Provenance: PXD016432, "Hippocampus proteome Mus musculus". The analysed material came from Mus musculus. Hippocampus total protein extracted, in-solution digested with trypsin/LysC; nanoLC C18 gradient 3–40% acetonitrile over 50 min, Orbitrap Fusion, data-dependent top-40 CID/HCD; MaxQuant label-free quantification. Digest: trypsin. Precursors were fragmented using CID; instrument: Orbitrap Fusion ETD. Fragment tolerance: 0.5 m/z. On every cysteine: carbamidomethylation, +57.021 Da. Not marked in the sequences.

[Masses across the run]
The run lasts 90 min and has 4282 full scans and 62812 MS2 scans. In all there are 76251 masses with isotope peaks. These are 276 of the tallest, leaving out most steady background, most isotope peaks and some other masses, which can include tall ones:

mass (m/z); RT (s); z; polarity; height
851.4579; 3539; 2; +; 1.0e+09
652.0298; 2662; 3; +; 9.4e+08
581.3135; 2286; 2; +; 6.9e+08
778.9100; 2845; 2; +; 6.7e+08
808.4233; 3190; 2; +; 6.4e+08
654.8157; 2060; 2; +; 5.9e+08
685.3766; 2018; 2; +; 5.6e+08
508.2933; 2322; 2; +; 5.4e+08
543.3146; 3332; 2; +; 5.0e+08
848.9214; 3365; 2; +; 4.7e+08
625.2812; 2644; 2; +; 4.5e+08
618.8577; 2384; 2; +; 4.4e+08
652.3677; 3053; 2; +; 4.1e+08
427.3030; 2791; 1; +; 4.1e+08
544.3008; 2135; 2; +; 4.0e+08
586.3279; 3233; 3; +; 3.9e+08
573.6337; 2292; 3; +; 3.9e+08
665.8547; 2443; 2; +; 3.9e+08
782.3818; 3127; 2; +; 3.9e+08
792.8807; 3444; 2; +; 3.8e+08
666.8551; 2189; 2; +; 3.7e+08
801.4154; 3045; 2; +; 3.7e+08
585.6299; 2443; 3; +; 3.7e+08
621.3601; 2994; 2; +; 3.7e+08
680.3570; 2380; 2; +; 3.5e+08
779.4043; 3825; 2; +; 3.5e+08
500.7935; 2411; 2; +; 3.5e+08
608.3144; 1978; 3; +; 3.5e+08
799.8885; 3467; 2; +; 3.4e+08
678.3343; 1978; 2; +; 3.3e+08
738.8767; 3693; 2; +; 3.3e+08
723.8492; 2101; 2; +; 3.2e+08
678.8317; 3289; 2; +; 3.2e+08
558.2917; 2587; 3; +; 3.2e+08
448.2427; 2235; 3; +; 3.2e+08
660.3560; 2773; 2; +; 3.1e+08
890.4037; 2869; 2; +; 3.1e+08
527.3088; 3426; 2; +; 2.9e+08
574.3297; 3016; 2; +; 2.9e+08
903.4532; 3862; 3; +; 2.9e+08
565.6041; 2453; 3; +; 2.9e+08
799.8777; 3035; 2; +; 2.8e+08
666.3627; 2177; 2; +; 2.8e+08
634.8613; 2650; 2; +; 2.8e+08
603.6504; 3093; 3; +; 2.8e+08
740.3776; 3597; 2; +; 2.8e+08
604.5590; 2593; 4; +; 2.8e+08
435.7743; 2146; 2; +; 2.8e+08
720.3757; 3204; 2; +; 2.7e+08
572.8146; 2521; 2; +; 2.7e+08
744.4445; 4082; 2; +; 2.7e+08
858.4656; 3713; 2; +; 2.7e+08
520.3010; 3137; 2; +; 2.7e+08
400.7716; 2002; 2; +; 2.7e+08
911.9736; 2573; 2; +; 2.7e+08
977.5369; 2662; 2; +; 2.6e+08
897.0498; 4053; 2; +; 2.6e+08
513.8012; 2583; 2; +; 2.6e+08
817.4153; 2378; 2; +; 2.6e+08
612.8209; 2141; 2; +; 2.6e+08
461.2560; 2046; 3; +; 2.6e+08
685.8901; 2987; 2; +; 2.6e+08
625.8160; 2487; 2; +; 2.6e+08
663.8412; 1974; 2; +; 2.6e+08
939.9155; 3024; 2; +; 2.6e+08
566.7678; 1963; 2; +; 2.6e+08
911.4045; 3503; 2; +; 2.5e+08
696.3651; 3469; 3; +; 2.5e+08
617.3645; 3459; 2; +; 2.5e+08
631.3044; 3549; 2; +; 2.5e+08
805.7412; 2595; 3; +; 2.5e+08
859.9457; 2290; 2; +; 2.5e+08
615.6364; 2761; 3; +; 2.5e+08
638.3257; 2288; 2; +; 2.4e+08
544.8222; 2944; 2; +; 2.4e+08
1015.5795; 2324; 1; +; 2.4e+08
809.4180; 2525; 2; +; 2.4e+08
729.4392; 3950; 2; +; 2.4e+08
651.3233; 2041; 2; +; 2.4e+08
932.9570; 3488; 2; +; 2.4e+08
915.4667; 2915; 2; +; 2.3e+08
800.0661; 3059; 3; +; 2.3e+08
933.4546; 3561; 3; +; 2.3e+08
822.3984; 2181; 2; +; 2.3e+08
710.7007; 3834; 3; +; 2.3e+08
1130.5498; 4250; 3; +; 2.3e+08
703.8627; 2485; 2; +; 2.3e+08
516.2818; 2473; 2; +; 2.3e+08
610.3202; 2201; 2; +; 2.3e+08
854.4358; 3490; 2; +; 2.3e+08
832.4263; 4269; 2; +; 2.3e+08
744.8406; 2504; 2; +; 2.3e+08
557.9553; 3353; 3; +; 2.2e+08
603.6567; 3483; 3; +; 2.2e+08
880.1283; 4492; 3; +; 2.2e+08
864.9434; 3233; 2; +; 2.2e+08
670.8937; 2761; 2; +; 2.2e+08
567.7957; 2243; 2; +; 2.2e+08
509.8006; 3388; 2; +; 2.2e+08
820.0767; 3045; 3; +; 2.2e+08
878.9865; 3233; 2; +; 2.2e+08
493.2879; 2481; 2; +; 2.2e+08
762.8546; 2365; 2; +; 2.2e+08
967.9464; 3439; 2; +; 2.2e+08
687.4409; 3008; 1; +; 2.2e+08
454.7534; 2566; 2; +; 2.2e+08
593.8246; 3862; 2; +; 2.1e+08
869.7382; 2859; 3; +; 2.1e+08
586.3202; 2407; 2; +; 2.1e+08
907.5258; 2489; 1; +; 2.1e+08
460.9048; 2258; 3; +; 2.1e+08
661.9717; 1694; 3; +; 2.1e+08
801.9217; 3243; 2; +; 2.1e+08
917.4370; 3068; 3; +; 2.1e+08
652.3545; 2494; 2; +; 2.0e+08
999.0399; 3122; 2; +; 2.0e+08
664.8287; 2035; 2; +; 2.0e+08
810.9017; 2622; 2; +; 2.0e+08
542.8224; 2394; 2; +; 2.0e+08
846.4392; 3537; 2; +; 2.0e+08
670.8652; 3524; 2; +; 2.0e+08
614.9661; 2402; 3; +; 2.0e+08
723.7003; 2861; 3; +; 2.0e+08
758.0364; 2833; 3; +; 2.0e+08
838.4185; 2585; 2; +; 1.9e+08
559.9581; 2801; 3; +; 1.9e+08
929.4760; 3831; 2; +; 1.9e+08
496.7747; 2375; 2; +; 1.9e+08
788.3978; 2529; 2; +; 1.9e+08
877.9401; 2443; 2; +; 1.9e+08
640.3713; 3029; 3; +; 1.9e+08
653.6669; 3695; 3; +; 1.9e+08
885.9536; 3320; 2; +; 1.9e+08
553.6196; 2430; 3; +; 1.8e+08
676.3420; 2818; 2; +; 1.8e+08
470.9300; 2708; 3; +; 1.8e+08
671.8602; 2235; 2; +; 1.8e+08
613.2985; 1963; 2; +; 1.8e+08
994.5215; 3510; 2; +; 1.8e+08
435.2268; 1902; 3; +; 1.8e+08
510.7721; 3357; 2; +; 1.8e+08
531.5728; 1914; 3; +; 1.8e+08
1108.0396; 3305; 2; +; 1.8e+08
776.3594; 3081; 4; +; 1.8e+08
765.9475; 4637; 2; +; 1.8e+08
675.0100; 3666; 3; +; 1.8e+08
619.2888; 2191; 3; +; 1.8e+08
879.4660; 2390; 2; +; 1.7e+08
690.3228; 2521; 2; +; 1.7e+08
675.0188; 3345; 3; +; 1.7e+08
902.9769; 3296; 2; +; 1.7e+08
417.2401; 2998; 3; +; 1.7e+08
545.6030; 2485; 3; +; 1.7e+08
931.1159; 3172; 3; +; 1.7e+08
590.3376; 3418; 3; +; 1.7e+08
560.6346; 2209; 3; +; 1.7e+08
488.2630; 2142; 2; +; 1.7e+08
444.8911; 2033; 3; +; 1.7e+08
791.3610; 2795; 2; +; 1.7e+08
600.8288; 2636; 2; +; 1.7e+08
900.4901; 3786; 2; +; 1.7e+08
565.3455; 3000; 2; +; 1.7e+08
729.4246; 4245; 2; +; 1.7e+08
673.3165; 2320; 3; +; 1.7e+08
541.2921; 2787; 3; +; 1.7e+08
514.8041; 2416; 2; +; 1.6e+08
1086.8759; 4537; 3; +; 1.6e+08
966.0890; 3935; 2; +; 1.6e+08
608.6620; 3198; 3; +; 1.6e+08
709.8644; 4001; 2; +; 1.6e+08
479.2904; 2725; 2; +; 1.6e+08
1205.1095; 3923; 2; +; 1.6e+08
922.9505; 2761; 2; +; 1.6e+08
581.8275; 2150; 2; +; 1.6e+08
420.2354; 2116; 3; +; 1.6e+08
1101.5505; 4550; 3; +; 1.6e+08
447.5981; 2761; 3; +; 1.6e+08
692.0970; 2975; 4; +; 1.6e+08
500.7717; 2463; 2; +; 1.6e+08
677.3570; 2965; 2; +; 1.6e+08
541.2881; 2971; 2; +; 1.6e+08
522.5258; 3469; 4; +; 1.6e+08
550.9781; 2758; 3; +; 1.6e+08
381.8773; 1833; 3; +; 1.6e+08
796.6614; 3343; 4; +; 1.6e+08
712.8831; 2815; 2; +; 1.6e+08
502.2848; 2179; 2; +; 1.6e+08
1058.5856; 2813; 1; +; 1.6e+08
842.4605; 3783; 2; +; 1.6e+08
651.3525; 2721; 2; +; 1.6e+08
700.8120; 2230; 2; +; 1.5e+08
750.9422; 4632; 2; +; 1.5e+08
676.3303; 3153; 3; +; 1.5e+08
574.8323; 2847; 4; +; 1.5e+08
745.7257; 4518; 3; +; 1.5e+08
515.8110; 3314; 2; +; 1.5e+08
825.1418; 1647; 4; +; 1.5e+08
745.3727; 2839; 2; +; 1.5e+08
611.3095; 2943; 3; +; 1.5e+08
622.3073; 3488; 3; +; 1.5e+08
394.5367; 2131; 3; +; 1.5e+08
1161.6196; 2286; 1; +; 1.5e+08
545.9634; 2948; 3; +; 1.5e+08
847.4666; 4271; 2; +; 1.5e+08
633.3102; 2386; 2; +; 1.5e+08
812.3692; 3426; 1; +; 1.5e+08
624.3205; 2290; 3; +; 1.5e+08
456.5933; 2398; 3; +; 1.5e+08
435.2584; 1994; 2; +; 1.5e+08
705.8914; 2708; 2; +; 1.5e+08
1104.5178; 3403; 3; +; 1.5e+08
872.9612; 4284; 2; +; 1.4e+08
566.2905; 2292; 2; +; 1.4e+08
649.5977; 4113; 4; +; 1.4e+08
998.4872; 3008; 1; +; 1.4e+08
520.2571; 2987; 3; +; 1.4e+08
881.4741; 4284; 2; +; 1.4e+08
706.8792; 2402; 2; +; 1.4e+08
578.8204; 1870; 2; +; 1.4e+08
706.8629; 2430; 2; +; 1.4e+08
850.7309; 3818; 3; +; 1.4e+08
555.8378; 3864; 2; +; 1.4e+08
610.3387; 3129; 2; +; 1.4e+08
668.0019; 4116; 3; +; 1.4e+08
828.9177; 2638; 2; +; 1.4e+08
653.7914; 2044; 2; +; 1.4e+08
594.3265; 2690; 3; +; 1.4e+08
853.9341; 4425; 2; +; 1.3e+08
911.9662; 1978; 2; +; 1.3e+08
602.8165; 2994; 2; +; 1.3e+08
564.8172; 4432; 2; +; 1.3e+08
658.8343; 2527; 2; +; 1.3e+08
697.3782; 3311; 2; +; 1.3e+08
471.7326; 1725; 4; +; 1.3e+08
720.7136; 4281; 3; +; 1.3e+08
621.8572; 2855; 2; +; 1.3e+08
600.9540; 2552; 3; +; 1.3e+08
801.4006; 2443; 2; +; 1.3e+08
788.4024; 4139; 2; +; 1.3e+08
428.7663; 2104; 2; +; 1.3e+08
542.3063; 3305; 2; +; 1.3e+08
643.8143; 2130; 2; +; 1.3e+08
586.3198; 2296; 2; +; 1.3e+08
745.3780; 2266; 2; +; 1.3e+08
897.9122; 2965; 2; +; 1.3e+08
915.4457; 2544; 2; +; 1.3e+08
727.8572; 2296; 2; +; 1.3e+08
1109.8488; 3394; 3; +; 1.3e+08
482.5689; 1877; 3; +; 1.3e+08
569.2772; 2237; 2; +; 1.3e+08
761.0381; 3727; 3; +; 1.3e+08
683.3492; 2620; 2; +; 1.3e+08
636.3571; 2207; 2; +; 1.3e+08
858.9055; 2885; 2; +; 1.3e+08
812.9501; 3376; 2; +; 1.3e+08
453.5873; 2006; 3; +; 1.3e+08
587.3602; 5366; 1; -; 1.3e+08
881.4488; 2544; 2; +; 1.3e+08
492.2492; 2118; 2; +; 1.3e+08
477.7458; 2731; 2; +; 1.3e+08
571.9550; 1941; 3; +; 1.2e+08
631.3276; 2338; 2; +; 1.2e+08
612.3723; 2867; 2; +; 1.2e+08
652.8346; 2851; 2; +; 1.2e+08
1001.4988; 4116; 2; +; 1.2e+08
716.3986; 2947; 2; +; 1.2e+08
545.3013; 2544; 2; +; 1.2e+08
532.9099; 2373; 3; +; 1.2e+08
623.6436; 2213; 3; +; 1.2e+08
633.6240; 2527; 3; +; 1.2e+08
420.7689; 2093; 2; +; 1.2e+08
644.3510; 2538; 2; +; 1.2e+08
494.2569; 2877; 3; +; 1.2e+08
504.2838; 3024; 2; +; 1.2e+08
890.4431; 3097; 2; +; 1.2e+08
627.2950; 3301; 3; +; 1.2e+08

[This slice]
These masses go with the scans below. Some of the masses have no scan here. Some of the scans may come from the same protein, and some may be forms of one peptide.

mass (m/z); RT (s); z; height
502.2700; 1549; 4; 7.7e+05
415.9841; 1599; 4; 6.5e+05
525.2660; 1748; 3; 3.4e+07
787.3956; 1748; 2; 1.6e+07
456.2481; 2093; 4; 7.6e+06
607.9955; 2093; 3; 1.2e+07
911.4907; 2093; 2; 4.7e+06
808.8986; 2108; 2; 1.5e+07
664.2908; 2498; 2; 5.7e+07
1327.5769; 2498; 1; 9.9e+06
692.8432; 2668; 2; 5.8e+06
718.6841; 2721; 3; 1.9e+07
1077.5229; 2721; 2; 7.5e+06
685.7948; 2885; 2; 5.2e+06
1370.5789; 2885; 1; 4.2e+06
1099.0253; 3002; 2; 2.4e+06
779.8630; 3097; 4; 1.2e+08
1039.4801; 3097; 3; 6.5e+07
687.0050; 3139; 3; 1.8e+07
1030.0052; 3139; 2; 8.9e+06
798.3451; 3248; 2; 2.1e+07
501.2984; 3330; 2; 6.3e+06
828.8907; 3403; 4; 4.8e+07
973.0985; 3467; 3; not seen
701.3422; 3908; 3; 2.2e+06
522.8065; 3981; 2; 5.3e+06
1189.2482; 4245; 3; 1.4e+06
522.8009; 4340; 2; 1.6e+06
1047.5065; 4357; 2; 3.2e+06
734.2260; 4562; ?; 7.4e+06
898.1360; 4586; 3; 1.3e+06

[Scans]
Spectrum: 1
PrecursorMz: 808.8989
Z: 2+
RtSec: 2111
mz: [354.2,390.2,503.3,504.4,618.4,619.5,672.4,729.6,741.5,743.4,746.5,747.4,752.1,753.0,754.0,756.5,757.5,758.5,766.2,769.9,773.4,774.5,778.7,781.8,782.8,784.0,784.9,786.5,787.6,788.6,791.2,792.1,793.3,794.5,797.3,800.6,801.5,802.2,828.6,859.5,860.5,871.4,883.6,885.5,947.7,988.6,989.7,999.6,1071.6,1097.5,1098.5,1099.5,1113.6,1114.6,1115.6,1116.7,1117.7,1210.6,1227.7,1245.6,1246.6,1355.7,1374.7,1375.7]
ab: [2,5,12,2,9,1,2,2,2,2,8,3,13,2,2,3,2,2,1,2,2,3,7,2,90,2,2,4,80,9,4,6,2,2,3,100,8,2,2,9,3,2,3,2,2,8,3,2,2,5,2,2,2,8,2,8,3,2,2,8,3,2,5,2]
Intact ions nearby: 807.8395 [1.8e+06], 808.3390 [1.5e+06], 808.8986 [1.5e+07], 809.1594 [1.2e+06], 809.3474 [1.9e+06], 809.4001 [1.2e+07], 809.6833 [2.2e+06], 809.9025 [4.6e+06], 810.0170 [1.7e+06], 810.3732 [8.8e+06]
Peak identities: y3 = 390.2; y4 = 503.3; y5 = 618.4; y6 = 746.5; y7 = 859.5; y8 = 988.6; y9 = 1116.7; y10 = 1245.6; y11 = 1374.7; y12^2+ = 752.1; b8 = 999.6; b9 = 1114.6; b11 = 1355.7; y9-NH3 = 1099.5; b3-H2O = 354.2; b9-NH3 = 1097.5; b10-NH3 = 1210.6; y4 iso1 = 504.4; y5 iso1 = 619.5; y6 iso1 = 747.4; y7 iso1 = 860.5; y8 iso1 = 989.7; b9 iso1 = 1115.6; y9 iso1 = 1117.7; y10 iso1 = 1246.6; y11 iso1 = 1375.7
Candidates, best first:
  (carb)-AKEEQELQDIQSR [fairly high]
Protein: Glycoprotein m6b (Gpm6b, A2AEG6)

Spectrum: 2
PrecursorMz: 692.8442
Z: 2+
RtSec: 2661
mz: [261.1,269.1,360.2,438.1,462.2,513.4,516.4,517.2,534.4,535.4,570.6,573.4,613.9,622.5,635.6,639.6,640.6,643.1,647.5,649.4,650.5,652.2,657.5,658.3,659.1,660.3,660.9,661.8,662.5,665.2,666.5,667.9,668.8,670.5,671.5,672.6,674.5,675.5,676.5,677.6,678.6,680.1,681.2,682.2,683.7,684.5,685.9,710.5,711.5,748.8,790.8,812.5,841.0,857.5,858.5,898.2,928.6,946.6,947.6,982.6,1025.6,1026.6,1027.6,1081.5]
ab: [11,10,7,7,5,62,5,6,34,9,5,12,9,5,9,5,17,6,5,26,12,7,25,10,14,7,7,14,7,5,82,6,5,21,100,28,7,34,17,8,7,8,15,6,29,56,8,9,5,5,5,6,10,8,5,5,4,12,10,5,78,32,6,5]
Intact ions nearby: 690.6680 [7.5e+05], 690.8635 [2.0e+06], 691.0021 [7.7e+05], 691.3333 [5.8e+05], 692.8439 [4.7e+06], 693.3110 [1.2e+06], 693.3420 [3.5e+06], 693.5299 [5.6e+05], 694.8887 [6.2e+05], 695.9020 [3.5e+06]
Peak identities: y4 = 516.4; y5 = 573.4; y6 = 710.5; y7 = 857.5; y8 = 928.6; y9 = 1025.6; y9^2+ = 513.4; y11^2+ = 643.1; b2 = 261.1; b3 = 360.2; b6 = 675.5; b7 = 812.5; b9 = 982.6; b10 = 1081.5; b6-H2O = 657.5; prec-H2O^2+ = 683.7; b6-H2O iso1 = 658.3; b6 iso1 = 676.5; y7 iso1 = 858.5; y9 iso1 = 1026.6
Candidates, best first:
  (carb)-GCVPAFHGIVER [medium]
Protein: Inositol-trisphosphate 3-kinase A (Itpka, Q8R071), if the peptide is right

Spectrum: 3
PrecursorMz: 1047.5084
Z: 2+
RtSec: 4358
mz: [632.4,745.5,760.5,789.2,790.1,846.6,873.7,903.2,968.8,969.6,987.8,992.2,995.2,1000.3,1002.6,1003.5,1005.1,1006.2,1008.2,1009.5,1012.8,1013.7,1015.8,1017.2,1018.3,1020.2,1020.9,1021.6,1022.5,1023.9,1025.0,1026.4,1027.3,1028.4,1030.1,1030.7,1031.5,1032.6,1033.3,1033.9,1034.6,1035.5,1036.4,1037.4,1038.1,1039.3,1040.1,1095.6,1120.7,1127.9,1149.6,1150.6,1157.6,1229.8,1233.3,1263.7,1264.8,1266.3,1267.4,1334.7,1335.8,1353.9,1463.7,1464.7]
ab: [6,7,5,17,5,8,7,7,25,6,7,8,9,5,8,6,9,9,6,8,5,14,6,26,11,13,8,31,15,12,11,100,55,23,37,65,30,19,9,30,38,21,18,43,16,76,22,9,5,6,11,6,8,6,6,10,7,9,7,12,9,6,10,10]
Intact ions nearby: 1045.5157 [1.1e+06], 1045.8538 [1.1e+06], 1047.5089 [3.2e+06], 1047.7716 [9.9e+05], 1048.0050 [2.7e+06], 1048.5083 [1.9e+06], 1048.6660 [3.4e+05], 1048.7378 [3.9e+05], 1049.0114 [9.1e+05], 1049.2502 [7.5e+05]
Peak identities: y5 = 632.4; y6 = 745.5; y7 = 873.7; y8 = 1002.6; y9 = 1149.6; y10 = 1263.7; y11 = 1334.7; y12 = 1463.7; y13^2+ = 789.2; y14^2+ = 846.6; y15^2+ = 903.2; y16^2+ = 968.8; b6 = 760.5; y8 iso1 = 1003.5; y9 iso1 = 1150.6; y10 iso1 = 1264.8; y11 iso1 = 1335.8; y12 iso1 = 1464.7
Candidates, best first:
  (carb)-DMIDLEANFEKIENELK [medium]
Protein: V-type proton ATPase 116 kDa subunit a 1 (Atp6v0a1, Q9Z1G4), if the peptide is right

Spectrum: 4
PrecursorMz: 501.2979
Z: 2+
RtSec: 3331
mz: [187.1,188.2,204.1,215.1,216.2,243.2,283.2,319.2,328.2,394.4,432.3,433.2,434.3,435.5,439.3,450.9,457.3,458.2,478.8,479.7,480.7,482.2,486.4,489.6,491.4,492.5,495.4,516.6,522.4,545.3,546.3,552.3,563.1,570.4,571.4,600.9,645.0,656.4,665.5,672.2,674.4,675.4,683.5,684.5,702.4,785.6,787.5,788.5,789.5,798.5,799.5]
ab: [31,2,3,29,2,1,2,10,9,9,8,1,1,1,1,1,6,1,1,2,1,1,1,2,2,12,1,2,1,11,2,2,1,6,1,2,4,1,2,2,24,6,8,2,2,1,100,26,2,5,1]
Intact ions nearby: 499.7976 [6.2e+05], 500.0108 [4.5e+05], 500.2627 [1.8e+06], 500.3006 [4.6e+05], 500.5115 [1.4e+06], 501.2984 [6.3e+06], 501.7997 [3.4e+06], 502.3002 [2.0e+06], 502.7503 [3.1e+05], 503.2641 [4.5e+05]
Peak identities: y2 = 204.1; y3 = 319.2; y4 = 432.3; y5 = 545.3; y6 = 674.4; y7 = 787.5; y7^2+ = 394.4; b2 = 215.1; b3 = 328.2; b4 = 457.3; b5 = 570.4; b6 = 683.5; b7 = 798.5; b5-H2O = 552.3; b6-H2O = 665.5; a2 = 187.1; prec-H2O^2+ = 492.5; y4 iso1 = 433.2; b4 iso1 = 458.2; y5 iso1 = 546.3; b5 iso1 = 571.4; y6 iso1 = 675.4; b6 iso1 = 684.5; y7 iso1 = 788.5; b7 iso1 = 799.5
Candidates, best first:
  TLLEILDGK [high]
Protein: Homer protein homolog 1 (Homer1, Q9Z2Y3)

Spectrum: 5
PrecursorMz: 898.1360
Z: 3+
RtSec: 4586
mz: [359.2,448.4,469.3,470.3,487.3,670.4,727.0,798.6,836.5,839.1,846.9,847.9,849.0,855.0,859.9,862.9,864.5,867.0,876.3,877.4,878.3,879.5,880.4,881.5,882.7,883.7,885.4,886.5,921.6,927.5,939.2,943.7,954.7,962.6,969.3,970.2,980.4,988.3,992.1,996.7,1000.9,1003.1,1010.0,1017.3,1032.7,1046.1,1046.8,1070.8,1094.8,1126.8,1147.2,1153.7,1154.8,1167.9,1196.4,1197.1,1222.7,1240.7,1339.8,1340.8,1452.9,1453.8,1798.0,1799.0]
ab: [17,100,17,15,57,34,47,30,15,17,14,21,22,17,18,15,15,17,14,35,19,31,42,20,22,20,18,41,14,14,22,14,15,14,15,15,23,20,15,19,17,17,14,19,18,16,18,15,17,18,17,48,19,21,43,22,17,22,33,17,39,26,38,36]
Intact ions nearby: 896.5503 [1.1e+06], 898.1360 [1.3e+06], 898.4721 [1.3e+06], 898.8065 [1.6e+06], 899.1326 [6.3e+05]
Peak identities: y3 = 359.2; y4 = 487.3; y7 = 798.6; y8^2+ = 448.4; y11 = 1240.7; y16^2+ = 962.6; y18^2+ = 1070.8; b8 = 882.7; b10 = 1153.7; b11 = 1339.8; b11^2+ = 670.4; b12 = 1452.9; b12^2+ = 727.0; b15 = 1798.0; b18^2+ = 1046.1; b20^2+ = 1167.9; y4-H2O = 469.3; b8-H2O = 864.5; b16-H2O^2+ = 939.2; b19-H2O^2+ = 1094.8; b17^2+ or y9 = 996.7; b10 iso1 = 1154.8; b11 iso1 = 1340.8; b12 iso1 = 1453.8; b15 iso1 = 1799.0
Candidates, best first:
  (carb)-LVALLDTLDRWIDETPPVDQPSR [medium]
Protein: Serine/threonine-protein phosphatase 2A activator (Ptpa, P58389), if the peptide is right

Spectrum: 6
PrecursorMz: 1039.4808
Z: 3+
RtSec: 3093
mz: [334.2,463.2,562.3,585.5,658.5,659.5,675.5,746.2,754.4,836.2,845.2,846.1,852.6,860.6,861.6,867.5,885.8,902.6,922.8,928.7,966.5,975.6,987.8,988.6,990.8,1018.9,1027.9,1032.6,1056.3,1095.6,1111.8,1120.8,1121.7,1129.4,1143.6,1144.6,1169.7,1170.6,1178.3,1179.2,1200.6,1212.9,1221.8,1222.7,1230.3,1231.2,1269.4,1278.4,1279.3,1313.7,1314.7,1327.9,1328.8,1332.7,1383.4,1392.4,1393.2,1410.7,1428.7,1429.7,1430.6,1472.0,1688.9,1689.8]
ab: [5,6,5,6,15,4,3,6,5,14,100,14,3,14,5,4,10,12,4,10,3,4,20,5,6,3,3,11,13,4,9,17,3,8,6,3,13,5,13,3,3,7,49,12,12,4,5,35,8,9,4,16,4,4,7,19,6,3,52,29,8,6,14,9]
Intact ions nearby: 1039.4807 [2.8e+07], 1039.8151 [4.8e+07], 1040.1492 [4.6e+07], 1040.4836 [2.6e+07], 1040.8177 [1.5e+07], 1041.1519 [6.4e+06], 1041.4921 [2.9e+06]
Peak identities: y5 = 658.5; y7 = 860.6; y8 = 975.6; y9 = 1032.6; y10 = 1169.7; y10^2+ = 585.5; y11 = 1332.7; y13^2+ = 746.2; y15 = 1688.9; y15^2+ = 845.2; y16^2+ = 902.6; y18^2+ = 987.8; y19^2+ = 1056.3; y20^2+ = 1120.8; y21^2+ = 1178.3; y22^2+ = 1221.8; y23^2+ = 1278.4; y24^2+ = 1327.9; y24^3+ = 885.8; y25^2+ = 1392.4; y25^3+ = 928.7; b2 = 334.2; b3 = 463.2; b4 = 562.3; b5 = 675.5; b9 = 1143.6; b10 = 1200.6; b11 = 1313.7; b12 = 1428.7; b20^2+ = 1129.4; b22^2+ = 1230.3; b26^2+ = 1472.0; y15-H2O^2+ = 836.2; y20-H2O^2+ = 1111.8; y23-H2O^2+ = 1269.4; b12-H2O = 1410.7; b13-H2O^2+ = 754.4; y5 iso1 = 659.5; y7 iso1 = 861.6; b9 iso1 = 1144.6; y10 iso1 = 1170.6; b12 iso1 = 1429.7; y15 iso1 = 1689.8
Candidates, best first:
  FWEVISDEHGIDPTGTYHGDSDLQLER [high]
Protein: Tubulin beta-4B chain (Tubb4b, P68372) (or a close relative)

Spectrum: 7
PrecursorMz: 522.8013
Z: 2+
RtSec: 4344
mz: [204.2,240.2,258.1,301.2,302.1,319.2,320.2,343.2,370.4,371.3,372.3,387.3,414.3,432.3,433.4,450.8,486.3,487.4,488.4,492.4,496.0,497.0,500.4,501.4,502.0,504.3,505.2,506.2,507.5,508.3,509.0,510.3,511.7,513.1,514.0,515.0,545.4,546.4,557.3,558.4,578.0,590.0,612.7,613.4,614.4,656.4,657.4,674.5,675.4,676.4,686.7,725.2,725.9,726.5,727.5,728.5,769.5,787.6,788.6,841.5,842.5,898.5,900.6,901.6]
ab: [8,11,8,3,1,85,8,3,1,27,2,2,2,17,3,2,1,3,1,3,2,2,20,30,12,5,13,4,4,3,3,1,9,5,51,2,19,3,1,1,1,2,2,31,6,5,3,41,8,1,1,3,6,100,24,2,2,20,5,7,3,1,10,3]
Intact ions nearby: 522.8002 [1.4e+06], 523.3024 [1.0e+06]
Compared with scan 4, the neutral mass is about 43.01 Da heavier. The peaks in common include that scan's y2, y3, y4, y5, y6 and y7. Moved by the same mass: that scan's b2 to 258.1, b3 to 371.3, b4 to 500.4, b5 to 613.4, b6 to 726.5.
Peak identities: y2 = 204.2; y3 = 319.2; y4 = 432.3; y5 = 545.4; y6 = 674.5; y7 = 787.6; y8 = 900.6; b2 = 258.1; b3 = 371.3; b4 = 500.4; b5 = 613.4; b6 = 726.5; b7 = 841.5; b8 = 898.5; y3-H2O = 301.2; y6-H2O = 656.4; b2-H2O = 240.2; a3 = 343.2; prec-H2O^2+ = 514.0; b3 iso1 = 372.3; y4 iso1 = 433.4; y5 iso1 = 546.4; b5 iso1 = 614.4; y6 iso1 = 675.4; b6 iso1 = 727.5; y7 iso1 = 788.6; b7 iso1 = 842.5; y8 iso1 = 901.6
Candidates, best first:
  (carb)-TLLEILDGK [fairly high]
Protein: Homer protein homolog 1 (Homer1, Q9Z2Y3)

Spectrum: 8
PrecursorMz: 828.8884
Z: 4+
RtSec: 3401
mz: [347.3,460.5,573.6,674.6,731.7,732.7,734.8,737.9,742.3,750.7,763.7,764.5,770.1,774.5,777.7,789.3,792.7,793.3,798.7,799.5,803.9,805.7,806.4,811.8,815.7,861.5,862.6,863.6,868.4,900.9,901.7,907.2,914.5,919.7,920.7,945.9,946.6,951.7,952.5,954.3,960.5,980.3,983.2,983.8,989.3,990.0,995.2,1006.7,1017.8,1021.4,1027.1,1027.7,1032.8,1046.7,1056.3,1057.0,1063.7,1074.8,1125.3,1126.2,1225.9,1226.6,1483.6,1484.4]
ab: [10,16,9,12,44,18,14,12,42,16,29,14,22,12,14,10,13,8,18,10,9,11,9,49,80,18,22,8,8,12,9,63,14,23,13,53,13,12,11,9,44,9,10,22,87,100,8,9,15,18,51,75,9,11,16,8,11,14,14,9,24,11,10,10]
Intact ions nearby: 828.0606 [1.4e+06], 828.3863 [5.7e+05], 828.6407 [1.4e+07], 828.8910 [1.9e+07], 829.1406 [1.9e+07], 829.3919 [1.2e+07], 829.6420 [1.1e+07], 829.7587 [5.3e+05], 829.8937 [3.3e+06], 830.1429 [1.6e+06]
Peak identities: y3 = 347.3; y4 = 460.5; y5 = 573.6; y6 = 674.6; y7 = 731.7; y8 = 862.6; y9 = 919.7; y10 = 1006.7; y11 = 1063.7; b17^2+ or y29-H2O^3+ = 989.3; b19^2+ or y11-NH3 = 1046.7; y7 iso1 = 732.7; y8 iso1 = 863.6; y9 iso1 = 920.7
Candidates, best first:
  EAESCDCLQ(deam)GFQLTHSLGGGTGSGMGTLLISK [very low]
  EAESCDCLQGFQ(deam)LTHSLGGGTGSGMGTLLISK [very low]
  EAESCDCLQGFQLTHSLGGGTGSGMGTLLISK at M+1 [very low]
Protein: Tubulin beta-4B chain (Tubb4b, P68372) (or a close relative), if the peptide is right

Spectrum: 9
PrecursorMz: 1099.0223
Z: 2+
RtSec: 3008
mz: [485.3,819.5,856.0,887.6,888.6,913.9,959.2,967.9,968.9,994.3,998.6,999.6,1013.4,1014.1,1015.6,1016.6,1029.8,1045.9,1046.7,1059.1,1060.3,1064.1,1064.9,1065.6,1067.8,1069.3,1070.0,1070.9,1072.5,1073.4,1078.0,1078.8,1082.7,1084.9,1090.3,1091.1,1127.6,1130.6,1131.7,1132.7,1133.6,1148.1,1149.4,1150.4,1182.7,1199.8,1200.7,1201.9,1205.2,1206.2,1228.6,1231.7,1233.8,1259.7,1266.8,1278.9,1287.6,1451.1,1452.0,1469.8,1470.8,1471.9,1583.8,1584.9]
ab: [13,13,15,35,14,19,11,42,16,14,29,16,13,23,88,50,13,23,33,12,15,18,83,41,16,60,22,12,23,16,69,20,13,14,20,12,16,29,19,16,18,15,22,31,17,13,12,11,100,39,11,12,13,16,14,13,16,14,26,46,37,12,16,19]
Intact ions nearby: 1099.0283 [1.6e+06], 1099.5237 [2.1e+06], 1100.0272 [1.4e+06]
Peak identities: y7 = 819.5; y9 = 1015.6; y10 = 1130.6; y11 = 1259.7; y13 = 1469.8; y14 = 1583.8; b4 = 485.3; b10 = 1182.7; y9-NH3 = 998.6; prec-H2O^2+ = 1090.3; y9-NH3 iso1 = 999.6; y9 iso1 = 1016.6; y10 iso1 = 1131.7; y13 iso1 = 1470.8; y14 iso1 = 1584.9
Candidates, best first:
  (carb)-QAEIENPLEDPVTGDYVHK [fairly high]
Protein: V-type proton ATPase 116 kDa subunit a 1 (Atp6v0a1, Q9Z1G4)

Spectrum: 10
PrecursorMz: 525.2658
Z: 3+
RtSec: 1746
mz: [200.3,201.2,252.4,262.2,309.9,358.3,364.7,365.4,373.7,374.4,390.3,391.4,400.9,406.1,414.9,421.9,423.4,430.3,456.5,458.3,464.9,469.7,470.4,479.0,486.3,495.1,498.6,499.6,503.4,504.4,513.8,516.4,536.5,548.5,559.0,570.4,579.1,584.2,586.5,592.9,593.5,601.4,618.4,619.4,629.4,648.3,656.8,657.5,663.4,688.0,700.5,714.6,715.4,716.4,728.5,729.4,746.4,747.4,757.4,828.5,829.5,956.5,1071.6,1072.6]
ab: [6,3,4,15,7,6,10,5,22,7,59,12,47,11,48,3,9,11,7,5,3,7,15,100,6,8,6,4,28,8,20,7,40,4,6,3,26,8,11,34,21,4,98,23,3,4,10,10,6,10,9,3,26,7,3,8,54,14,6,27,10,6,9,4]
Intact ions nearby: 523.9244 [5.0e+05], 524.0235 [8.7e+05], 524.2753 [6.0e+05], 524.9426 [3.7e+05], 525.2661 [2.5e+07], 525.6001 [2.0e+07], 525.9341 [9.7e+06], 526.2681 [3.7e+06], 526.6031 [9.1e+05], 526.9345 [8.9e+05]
Compared with scan 1, the neutral mass is about 43.01 Da lighter. Recurring here: that scan's y3, y4, y5 and y6. Shifted by that mass: scan 1's b8 to 956.5, b9 to 1071.6.
Peak identities: y2 = 262.2; y3 = 390.3; y4 = 503.4; y4^2+ = 252.4; y5 = 618.4; y5^2+ = 309.9; y6 = 746.4; y6^2+ = 373.7; y8^2+ = 495.1; y9^2+ = 559.0; y11^2+ = 688.0; b2 = 200.3; b4 = 458.3; b5 = 586.5; b6 = 715.4; b6^2+ = 358.3; b7 = 828.5; b7^2+ = 414.9; b8 = 956.5; b8^2+ = 479.0; b9 = 1071.6; b9^2+ = 536.5; b10^2+ = 592.9; b11^2+ = 656.8; b12^2+ = 700.5; y5-NH3 = 601.4; y6-H2O = 728.5; y6-NH3 = 729.4; y7^2+ or a4 = 430.3; y3 iso1 = 391.4; y4 iso1 = 504.4; y5 iso1 = 619.4; b6 iso1 = 716.4; y6 iso1 = 747.4; b7 iso1 = 829.5; b9 iso1 = 1072.6
Candidates, best first:
  AKEEQELQDIQSR [high]
Protein: Glycoprotein m6b (Gpm6b, A2AEG6)

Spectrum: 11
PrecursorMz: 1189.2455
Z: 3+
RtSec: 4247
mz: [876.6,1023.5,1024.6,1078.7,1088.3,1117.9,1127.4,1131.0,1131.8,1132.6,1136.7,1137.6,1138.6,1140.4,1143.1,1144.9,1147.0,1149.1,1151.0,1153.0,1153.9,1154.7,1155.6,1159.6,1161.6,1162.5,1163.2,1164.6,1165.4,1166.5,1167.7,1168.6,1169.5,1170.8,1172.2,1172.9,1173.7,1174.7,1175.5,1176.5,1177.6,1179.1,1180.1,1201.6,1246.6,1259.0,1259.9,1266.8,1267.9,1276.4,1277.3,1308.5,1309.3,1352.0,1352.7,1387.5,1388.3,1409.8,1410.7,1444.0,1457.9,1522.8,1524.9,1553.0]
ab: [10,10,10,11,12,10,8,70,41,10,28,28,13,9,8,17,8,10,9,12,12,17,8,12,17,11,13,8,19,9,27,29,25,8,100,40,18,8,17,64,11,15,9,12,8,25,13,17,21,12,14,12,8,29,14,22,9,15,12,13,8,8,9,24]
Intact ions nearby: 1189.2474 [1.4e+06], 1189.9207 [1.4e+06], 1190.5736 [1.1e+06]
Peak identities: y8 = 1023.5; y12 = 1409.8; y13 = 1522.8; y21^2+ = 1201.6; y28^2+ = 1553.0; b11 = 1164.6; y12 iso1 = 1410.7
Candidates, best first:
  EGFQGCLASVDLN(deam)GRLPDLISDALFCNGQIER [very low]
  EGFQGCLASVDLNGRLPDLISDALFCN(deam)GQIER [very low]
Protein: Neurexin-1 (Nrxn1, Q9CS84), if the peptide is right

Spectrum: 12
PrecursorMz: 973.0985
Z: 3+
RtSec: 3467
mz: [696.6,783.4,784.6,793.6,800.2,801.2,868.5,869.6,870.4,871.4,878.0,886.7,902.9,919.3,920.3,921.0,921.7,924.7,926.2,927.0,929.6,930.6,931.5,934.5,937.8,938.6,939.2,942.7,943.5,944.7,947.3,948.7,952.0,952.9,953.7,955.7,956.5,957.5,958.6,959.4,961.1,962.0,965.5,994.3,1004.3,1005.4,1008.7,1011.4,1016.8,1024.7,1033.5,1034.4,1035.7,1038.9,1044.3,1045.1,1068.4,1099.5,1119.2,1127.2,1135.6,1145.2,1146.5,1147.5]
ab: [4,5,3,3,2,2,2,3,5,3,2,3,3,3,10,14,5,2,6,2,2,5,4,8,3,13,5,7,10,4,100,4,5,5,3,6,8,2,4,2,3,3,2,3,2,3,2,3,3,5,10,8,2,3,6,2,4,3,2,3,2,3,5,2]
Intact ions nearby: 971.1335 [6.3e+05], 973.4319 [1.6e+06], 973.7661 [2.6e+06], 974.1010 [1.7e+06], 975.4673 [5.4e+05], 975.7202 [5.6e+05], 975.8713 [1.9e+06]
Peak identities: y6 = 783.4; y7 = 870.4; y8 = 1033.5; y9 = 1146.5; b8-NH3 = 947.3; y6 iso1 = 784.6; y7 iso1 = 871.4; y8 iso1 = 1034.4; y9 iso1 = 1147.5
Candidates, best first:
  WFHQGPNPYSGAQDWIYSGSYWDR [fairly high]
Protein: Oxysterol-binding protein-related protein 1 (Osbpl1a, Q91XL9)

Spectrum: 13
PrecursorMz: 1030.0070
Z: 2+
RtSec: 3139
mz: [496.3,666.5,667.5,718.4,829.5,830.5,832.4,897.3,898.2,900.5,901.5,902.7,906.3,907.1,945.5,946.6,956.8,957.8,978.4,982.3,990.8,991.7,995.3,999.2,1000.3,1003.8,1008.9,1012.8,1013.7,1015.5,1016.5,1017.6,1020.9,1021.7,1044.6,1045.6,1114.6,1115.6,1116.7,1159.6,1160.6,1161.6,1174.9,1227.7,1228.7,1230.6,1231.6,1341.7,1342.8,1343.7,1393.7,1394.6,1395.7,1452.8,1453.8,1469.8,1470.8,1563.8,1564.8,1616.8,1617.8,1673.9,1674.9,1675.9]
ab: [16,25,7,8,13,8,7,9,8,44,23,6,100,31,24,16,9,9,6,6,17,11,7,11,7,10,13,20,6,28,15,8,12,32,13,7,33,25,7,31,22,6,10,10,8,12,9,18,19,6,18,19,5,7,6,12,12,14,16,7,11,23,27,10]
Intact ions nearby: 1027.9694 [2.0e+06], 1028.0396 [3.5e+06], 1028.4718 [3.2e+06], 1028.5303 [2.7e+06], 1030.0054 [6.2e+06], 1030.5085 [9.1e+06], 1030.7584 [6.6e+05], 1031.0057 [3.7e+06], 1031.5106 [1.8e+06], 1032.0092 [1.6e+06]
Peak identities: y4 = 496.3; y6 = 666.5; y7 = 829.5; y8 = 900.5; y9 = 1015.5; y10 = 1114.6; y11 = 1227.7; y12 = 1341.7; y13 = 1469.8; y14 = 1616.8; y15 = 1673.9; y16^2+ = 906.3; y17^2+ = 956.8; b6 = 718.4; b7 = 832.4; b8 = 945.5; b9 = 1044.6; b10 = 1159.6; b11 = 1230.6; b12 = 1393.7; b14 = 1563.8; y13-NH3 = 1452.8; prec-H2O^2+ = 1020.9; y6 iso1 = 667.5; y7 iso1 = 830.5; y8 iso1 = 901.5; b8 iso1 = 946.6; y9 iso1 = 1016.5; b9 iso1 = 1045.6; y10 iso1 = 1115.6; b10 iso1 = 1160.6; y11 iso1 = 1228.7; b11 iso1 = 1231.6; y12 iso1 = 1342.8; b12 iso1 = 1394.6; y13-NH3 iso1 = 1453.8; y13 iso1 = 1470.8; b14 iso1 = 1564.8; y15 iso1 = 1674.9
Candidates, best first:
  FTHGFQNIVDAYGIGTYR [high]
Protein: V-type proton ATPase 116 kDa subunit a 1 (Atp6v0a1, Q9Z1G4)

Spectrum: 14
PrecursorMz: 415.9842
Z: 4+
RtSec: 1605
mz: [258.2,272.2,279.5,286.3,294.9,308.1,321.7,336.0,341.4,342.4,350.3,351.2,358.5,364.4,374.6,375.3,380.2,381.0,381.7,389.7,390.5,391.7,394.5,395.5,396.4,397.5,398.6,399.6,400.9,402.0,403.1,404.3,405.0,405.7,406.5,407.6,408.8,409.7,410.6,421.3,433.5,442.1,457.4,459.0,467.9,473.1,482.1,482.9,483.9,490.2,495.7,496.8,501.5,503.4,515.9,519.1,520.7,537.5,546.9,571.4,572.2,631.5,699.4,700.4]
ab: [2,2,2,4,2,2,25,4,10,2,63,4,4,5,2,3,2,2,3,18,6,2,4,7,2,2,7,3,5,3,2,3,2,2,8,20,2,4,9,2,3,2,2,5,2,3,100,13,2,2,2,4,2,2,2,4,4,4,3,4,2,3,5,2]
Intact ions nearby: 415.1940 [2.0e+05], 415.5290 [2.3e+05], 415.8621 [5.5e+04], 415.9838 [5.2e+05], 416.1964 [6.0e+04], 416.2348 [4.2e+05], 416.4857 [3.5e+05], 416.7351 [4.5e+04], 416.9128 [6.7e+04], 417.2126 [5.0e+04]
Peak identities: y9^2+ = 482.1; y9^3+ = 321.7; y11^3+ = 407.6; b2 = 258.2; b5 = 571.4; b6 = 699.4; b6^2+ = 350.3; b6-H2O^2+ = 341.4; b7-H2O^2+ = 389.7; b5 iso1 = 572.2; b6 iso1 = 700.4
Candidates, best first:
  TRSPEQPGTKPPLPR [high]
Protein: Capping protein inhibiting regulator of actin like (Cracdl, E9Q3M9)

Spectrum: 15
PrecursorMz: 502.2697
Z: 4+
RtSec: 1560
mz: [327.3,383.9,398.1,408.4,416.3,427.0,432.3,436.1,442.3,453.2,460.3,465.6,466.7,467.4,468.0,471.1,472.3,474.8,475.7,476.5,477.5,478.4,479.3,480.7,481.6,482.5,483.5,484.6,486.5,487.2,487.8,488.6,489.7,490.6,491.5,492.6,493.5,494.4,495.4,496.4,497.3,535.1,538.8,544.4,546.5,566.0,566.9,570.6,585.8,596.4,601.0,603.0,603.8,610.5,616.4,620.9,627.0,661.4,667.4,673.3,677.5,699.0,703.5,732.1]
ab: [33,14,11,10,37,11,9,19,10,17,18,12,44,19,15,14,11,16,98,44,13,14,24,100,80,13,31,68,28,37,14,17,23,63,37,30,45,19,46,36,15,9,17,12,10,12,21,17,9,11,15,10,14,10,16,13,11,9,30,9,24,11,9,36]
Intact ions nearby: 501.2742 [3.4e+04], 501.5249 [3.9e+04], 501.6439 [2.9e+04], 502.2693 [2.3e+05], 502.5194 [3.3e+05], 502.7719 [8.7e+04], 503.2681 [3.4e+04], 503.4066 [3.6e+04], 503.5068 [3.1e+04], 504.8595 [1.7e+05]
Peak identities: y4 = 416.3; y5 = 544.4; y6 = 673.3; y11^2+ = 620.9; y12^2+ = 677.5; y13^3+ = 490.6; b6^2+ = 327.3; b10^2+ = 538.8; b11^2+ = 603.0; b12^2+ = 667.4; b13^2+ = 732.1
Candidates, best first:
  RRGAPDLPVNQEEKPGSR [high]
Protein: Capping protein inhibiting regulator of actin like (Cracdl, E9Q3M9)

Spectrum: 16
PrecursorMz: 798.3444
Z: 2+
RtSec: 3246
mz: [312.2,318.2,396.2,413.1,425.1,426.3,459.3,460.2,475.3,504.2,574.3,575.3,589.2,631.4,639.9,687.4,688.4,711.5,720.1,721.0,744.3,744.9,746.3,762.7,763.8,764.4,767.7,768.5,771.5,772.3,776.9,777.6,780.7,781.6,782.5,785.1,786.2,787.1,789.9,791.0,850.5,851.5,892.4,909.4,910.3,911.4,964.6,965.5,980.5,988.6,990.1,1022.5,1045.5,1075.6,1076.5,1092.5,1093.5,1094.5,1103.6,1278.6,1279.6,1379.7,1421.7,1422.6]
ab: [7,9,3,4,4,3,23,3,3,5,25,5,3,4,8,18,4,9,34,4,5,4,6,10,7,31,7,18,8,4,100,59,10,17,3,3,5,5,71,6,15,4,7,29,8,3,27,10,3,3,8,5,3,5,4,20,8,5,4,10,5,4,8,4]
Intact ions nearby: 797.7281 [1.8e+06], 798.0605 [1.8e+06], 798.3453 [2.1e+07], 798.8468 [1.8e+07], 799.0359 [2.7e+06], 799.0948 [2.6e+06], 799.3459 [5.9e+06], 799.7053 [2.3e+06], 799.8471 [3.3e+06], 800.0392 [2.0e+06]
Peak identities: y2 = 312.2; y3 = 459.3; y4 = 574.3; y5 = 687.4; y6 = 850.5; y7 = 964.6; y8 = 1092.5; y9 = 1278.6; y9^2+ = 639.9; y10^2+ = 720.1; b2 = 318.2; b3 = 504.2; b5 = 746.3; b6 = 909.4; b7 = 1022.5; b10 = 1421.7; y8-NH3 = 1075.6; b6-NH3 = 892.4; y3 iso1 = 460.2; y4 iso1 = 575.3; y5 iso1 = 688.4; y6 iso1 = 851.5; b6 iso1 = 910.3; y7 iso1 = 965.5; y8-NH3 iso1 = 1076.5; y8 iso1 = 1093.5; y9 iso1 = 1279.6; b10 iso1 = 1422.6
Candidates, best first:
  (carb)-NCWQNYLDFHR [fairly high]
Protein: Cytochrome c oxidase subunit 6B1 (Cox6b1, P56391)

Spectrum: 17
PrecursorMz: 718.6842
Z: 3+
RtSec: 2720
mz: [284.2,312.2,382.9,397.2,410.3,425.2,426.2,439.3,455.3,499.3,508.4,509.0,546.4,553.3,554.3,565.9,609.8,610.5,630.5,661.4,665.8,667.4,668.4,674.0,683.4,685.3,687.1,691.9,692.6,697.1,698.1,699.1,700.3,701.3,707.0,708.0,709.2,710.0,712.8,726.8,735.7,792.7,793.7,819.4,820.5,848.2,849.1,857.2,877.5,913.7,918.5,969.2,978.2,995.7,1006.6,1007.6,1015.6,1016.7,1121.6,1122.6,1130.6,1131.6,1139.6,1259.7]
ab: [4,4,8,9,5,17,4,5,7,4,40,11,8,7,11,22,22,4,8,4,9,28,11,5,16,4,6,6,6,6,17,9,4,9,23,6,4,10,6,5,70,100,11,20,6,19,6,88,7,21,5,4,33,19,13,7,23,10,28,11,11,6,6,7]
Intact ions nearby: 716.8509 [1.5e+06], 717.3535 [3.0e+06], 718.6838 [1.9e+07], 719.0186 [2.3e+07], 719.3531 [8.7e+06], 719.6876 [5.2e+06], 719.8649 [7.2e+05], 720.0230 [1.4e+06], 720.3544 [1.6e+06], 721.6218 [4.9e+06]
Relative to scan 9, this peptide measures about 43.00 Da lighter. The peaks in common include scan 9's y7, y9, y10 and y11. Moved by the same mass: that scan's b10 to 1139.6.
Peak identities: y2 = 284.2; y4 = 546.4; y5 = 661.4; y7 = 819.4; y7^2+ = 410.3; y8 = 918.5; y9 = 1015.6; y9^2+ = 508.4; y10 = 1130.6; y10^2+ = 565.9; y11 = 1259.7; y11^2+ = 630.5; y12^2+ = 687.1; y13^2+ = 735.7; y14^2+ = 792.7; y15^2+ = 857.2; y16^2+ = 913.7; y17^2+ = 978.2; b6 = 685.3; b10 = 1139.6; y6-NH3 = 701.3; y9-H2O^2+ = 499.3; y15-H2O^2+ = 848.2; b3-NH3 = 312.2; b4-NH3 = 425.2; b5-H2O = 553.3; b5-NH3 = 554.3; b6-H2O = 667.4; b9-H2O = 1006.6; b10-H2O = 1121.6; b13-H2O^2+ = 710.0; b18-H2O^2+ = 995.7; b11-H2O^2+ or y16^3+ = 609.8; b4-NH3 iso1 = 426.2; b6-H2O iso1 = 668.4; y7 iso1 = 820.5; b9-H2O iso1 = 1007.6; y9 iso1 = 1016.7; b10-H2O iso1 = 1122.6; y10 iso1 = 1131.6
Candidates, best first:
  QAEIENPLEDPVTGDYVHK [high]
Protein: V-type proton ATPase 116 kDa subunit a 1 (Atp6v0a1, Q9Z1G4)

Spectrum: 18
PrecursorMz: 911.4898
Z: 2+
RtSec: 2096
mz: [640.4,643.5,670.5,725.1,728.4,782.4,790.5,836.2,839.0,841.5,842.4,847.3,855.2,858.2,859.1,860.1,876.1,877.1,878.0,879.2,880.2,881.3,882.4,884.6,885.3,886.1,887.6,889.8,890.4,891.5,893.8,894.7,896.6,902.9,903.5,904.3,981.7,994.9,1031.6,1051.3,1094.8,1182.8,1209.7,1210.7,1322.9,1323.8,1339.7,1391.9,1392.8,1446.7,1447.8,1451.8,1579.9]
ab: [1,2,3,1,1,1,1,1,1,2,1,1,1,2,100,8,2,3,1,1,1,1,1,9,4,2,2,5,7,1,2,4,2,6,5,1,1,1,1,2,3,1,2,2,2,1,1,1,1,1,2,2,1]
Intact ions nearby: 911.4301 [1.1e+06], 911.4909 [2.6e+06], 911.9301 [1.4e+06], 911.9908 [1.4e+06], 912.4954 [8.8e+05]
Peak identities: y9 = 1094.8; y10 = 1209.7; prec-H2O^2+ = 902.9; y10 iso1 = 1210.7
Candidates, best first:
  NKQELDINNITTYKK [fairly high]
Protein: Calbindin (Calb1, P12658)

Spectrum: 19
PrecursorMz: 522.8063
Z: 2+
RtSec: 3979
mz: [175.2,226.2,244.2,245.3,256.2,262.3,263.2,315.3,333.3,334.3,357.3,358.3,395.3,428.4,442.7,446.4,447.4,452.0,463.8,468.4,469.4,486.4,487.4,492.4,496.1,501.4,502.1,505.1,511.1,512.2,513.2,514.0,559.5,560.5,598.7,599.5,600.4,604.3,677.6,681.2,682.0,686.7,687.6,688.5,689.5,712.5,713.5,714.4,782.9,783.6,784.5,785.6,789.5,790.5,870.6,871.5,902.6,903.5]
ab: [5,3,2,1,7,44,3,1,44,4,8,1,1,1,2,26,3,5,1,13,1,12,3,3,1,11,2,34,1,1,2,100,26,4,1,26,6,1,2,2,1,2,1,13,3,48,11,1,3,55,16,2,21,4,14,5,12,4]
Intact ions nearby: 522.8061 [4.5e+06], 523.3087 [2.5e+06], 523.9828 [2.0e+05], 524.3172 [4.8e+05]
Peak identities: y2 = 262.3; y3 = 333.3; y4 = 446.4; b5 = 599.5; b6 = 712.5; b7 = 783.6; y2-H2O = 244.2; a8 = 870.6; prec-H2O^2+ = 514.0; y4 iso1 = 447.4; b5 iso1 = 600.4; b6 iso1 = 713.5; b7 iso1 = 784.5
Candidates, best first:
  LLESRLADK [very low]
  SRAITQGRR [very low]
Protein: Aryl-hydrocarbon-interacting protein-like 1 (Aipl1, Q924K1), if the peptide is right

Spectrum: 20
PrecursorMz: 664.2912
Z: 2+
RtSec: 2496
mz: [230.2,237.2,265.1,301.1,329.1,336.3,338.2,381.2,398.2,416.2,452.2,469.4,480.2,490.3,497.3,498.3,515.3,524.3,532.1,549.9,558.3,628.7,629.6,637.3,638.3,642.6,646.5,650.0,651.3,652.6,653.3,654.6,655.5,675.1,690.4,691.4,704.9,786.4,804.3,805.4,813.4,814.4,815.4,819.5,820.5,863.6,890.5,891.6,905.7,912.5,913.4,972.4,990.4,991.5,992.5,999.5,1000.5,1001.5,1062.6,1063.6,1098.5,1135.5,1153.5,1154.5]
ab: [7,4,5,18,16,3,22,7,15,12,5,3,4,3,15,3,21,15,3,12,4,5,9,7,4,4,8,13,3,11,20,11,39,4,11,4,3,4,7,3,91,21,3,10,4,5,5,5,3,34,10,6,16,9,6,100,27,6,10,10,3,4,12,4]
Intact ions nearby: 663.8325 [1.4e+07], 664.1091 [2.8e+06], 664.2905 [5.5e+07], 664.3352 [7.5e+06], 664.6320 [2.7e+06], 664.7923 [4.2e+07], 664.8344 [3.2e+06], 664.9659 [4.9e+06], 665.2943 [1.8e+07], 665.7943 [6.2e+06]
Peak identities: y2 = 338.2; y3 = 524.3; y4 = 653.3; y5 = 813.4; y6 = 912.5; y7 = 999.5; y8 = 1098.5; y8^2+ = 549.9; b3 = 230.2; b4 = 329.1; b5 = 416.2; b6 = 515.3; b8 = 804.3; b9 = 990.4; b10 = 1153.5; b5-H2O = 398.2; b6-H2O = 497.3; b8-H2O = 786.4; b9-H2O = 972.4; b10-H2O = 1135.5; a4 = 301.1; prec-H2O^2+ = 655.5; b6-H2O iso1 = 498.3; b8 iso1 = 805.4; y5 iso1 = 814.4; y6 iso1 = 913.4; b9 iso1 = 991.5; y7 iso1 = 1000.5; b10 iso1 = 1154.5
Candidates, best first:
  GGDVSVCEWYR [high]
Protein: Cytochrome c oxidase subunit 6B1 (Cox6b1, P56391)

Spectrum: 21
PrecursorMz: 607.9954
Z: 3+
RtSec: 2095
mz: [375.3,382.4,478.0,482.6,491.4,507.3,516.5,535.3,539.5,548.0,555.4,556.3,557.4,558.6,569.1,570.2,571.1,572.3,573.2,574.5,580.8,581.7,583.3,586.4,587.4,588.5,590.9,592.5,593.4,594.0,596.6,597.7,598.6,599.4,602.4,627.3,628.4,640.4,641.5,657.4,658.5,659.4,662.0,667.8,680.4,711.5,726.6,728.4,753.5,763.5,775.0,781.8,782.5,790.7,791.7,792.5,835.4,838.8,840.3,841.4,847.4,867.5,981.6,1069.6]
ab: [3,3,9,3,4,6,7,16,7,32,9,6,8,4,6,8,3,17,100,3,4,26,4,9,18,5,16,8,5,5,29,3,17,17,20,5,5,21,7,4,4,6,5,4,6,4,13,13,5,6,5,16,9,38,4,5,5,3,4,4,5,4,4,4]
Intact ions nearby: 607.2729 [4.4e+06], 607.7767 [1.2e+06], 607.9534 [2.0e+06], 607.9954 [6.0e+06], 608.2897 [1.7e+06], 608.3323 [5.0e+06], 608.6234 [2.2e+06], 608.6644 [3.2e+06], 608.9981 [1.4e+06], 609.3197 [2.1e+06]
Peak identities: y5 = 640.4; y6 = 753.5; y7 = 867.5; y8 = 981.6; y8^2+ = 491.4; y9^2+ = 548.0; y11^2+ = 662.0; y12^2+ = 726.6; y13^2+ = 790.7; b6 = 728.4; b7 = 841.4; b9 = 1069.6; b9^2+ = 535.3; y10-H2O^2+ = 596.6; prec-H2O^3+ = 602.4; y5 iso1 = 641.5
Candidates, best first:
  NKQELDINNITTYKK [high]
Protein: Calbindin (Calb1, P12658)

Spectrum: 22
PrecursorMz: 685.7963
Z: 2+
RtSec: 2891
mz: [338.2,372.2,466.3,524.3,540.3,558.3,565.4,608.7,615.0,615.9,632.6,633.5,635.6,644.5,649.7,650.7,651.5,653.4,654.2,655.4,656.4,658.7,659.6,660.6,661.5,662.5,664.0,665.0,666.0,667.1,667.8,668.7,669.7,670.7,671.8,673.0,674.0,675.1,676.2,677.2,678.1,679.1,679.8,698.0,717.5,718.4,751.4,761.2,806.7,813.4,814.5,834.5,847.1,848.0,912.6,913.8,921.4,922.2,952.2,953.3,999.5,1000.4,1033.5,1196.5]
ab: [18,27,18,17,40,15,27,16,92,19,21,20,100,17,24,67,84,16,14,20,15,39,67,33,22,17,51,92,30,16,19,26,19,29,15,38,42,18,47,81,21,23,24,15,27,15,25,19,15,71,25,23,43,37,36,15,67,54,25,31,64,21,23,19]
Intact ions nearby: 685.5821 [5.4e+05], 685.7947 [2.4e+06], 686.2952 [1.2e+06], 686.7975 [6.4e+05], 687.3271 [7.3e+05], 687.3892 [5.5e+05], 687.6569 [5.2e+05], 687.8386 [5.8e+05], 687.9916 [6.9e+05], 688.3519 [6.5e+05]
Compared with scan 20, this peptide measures about 43.01 Da heavier. The peaks in common include that scan's y2, y3, y4, y5, y6 and y7. Moved by the same mass: that scan's b4 to 372.2, b6 to 558.3, b9 to 1033.5, b10 to 1196.5.
Peak identities: y2 = 338.2; y3 = 524.3; y4 = 653.4; y5 = 813.4; y6 = 912.6; y7 = 999.5; b4 = 372.2; b6 = 558.3; b9 = 1033.5; b10 = 1196.5; b6-H2O = 540.3; prec-H2O^2+ = 677.2; y5 iso1 = 814.5; y6 iso1 = 913.8; y7 iso1 = 1000.4
Candidates, best first:
  (carb)-GGDVSVCEWYR [fairly high]
Protein: Cytochrome c oxidase subunit 6B1 (Cox6b1, P56391)

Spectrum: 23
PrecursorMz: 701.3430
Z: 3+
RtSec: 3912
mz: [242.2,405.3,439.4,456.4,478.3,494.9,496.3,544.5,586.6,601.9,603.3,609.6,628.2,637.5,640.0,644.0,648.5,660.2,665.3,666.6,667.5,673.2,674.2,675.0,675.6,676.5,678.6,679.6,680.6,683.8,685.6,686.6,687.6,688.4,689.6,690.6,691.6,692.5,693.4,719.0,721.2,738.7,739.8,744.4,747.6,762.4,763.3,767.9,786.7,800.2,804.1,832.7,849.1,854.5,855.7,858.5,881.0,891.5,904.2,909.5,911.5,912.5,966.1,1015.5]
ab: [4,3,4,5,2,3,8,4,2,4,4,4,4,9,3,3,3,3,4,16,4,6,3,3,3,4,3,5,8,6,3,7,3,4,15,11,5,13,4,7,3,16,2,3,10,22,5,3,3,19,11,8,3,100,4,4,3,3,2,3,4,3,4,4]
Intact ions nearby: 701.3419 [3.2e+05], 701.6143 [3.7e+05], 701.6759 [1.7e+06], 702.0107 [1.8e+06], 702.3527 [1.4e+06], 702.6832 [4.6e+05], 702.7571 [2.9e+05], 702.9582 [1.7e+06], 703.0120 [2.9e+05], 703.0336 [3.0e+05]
Peak identities: y3 = 439.4; y4 = 496.3; y6 = 666.6; y9 = 1015.5; b11^2+ = 637.5; b13^2+ = 747.6; b14^2+ = 804.1; y6-H2O = 648.5; y14-H2O^2+ = 800.2; b13-H2O^2+ = 738.7; y6 iso1 = 667.5
Candidates, best first:
  (carb)-FTHGFQNIVDAYGIGTYR [very low]
Protein: V-type proton ATPase 116 kDa subunit a 1 (Atp6v0a1, Q9Z1G4), if the peptide is right

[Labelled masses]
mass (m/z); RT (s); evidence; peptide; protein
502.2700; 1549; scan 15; RRGAPDLPVNQEEKPGSR; Cracdl
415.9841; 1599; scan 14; TRSPEQPGTKPPLPR; Cracdl
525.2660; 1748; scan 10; AKEEQELQDIQSR; Gpm6b
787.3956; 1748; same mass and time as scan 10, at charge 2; AKEEQELQDIQSR; Gpm6b
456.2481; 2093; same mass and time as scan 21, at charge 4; NKQELDINNITTYKK; Calb1
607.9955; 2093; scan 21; NKQELDINNITTYKK; Calb1
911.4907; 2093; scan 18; NKQELDINNITTYKK; Calb1
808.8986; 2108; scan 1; (carb)-AKEEQELQDIQSR; Gpm6b
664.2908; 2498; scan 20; GGDVSVCEWYR; Cox6b1
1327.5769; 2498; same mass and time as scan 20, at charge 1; GGDVSVCEWYR; Cox6b1
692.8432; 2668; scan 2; (carb)-GCVPAFHGIVER (uncertain); Itpka, if the peptide is right
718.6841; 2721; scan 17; QAEIENPLEDPVTGDYVHK; Atp6v0a1
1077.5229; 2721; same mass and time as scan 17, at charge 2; QAEIENPLEDPVTGDYVHK; Atp6v0a1
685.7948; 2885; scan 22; (carb)-GGDVSVCEWYR; Cox6b1
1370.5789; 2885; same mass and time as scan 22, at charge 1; (carb)-GGDVSVCEWYR; Cox6b1
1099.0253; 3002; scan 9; (carb)-QAEIENPLEDPVTGDYVHK; Atp6v0a1
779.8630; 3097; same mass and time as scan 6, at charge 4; FWEVISDEHGIDPTGTYHGDSDLQLER; Tubb4b (or a close relative)
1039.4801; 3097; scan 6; FWEVISDEHGIDPTGTYHGDSDLQLER; Tubb4b (or a close relative)
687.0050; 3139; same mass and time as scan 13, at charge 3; FTHGFQNIVDAYGIGTYR; Atp6v0a1
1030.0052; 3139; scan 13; FTHGFQNIVDAYGIGTYR; Atp6v0a1
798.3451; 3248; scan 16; (carb)-NCWQNYLDFHR; Cox6b1
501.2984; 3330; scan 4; TLLEILDGK; Homer1
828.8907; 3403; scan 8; EAESCDCLQ(deam)GFQLTHSLGGGTGSGMGTLLISK (only a guess); Tubb4b (or a close relative), if the peptide is right
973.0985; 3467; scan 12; WFHQGPNPYSGAQDWIYSGSYWDR; Osbpl1a
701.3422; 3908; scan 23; (carb)-FTHGFQNIVDAYGIGTYR (only a guess); Atp6v0a1, if the peptide is right
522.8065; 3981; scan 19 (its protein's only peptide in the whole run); LLESRLADK (only a guess); Aipl1, if the peptide is right (rests on one peptide)
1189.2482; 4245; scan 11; EGFQGCLASVDLN(deam)GRLPDLISDALFCNGQIER (only a guess); Nrxn1, if the peptide is right
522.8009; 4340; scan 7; (carb)-TLLEILDGK; Homer1
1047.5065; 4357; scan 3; (carb)-DMIDLEANFEKIENELK (uncertain); Atp6v0a1, if the peptide is right
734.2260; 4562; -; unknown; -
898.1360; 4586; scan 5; (carb)-LVALLDTLDRWIDETPPVDQPSR (uncertain); Ptpa, if the peptide is right

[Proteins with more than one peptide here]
- Scans 9, 13 and 17: 2 peptides of V-type proton ATPase 116 kDa subunit a 1 (Atp6v0a1, Q9Z1G4). These scans cover residues 206-224 and 377-394 of its 839 residues. Scans 3 and 23 may belong here too.
- Scans 14 and 15: 2 peptides of Capping protein inhibiting regulator of actin like (Cracdl, E9Q3M9). These scans cover residues 959-973 and 1047-1064 of its 1175 residues.
- Scans 16, 20 and 22: 2 peptides of Cytochrome c oxidase subunit 6B1 (Cox6b1, P56391). These scans cover residues 29-39 and 48-58 of its 86 residues.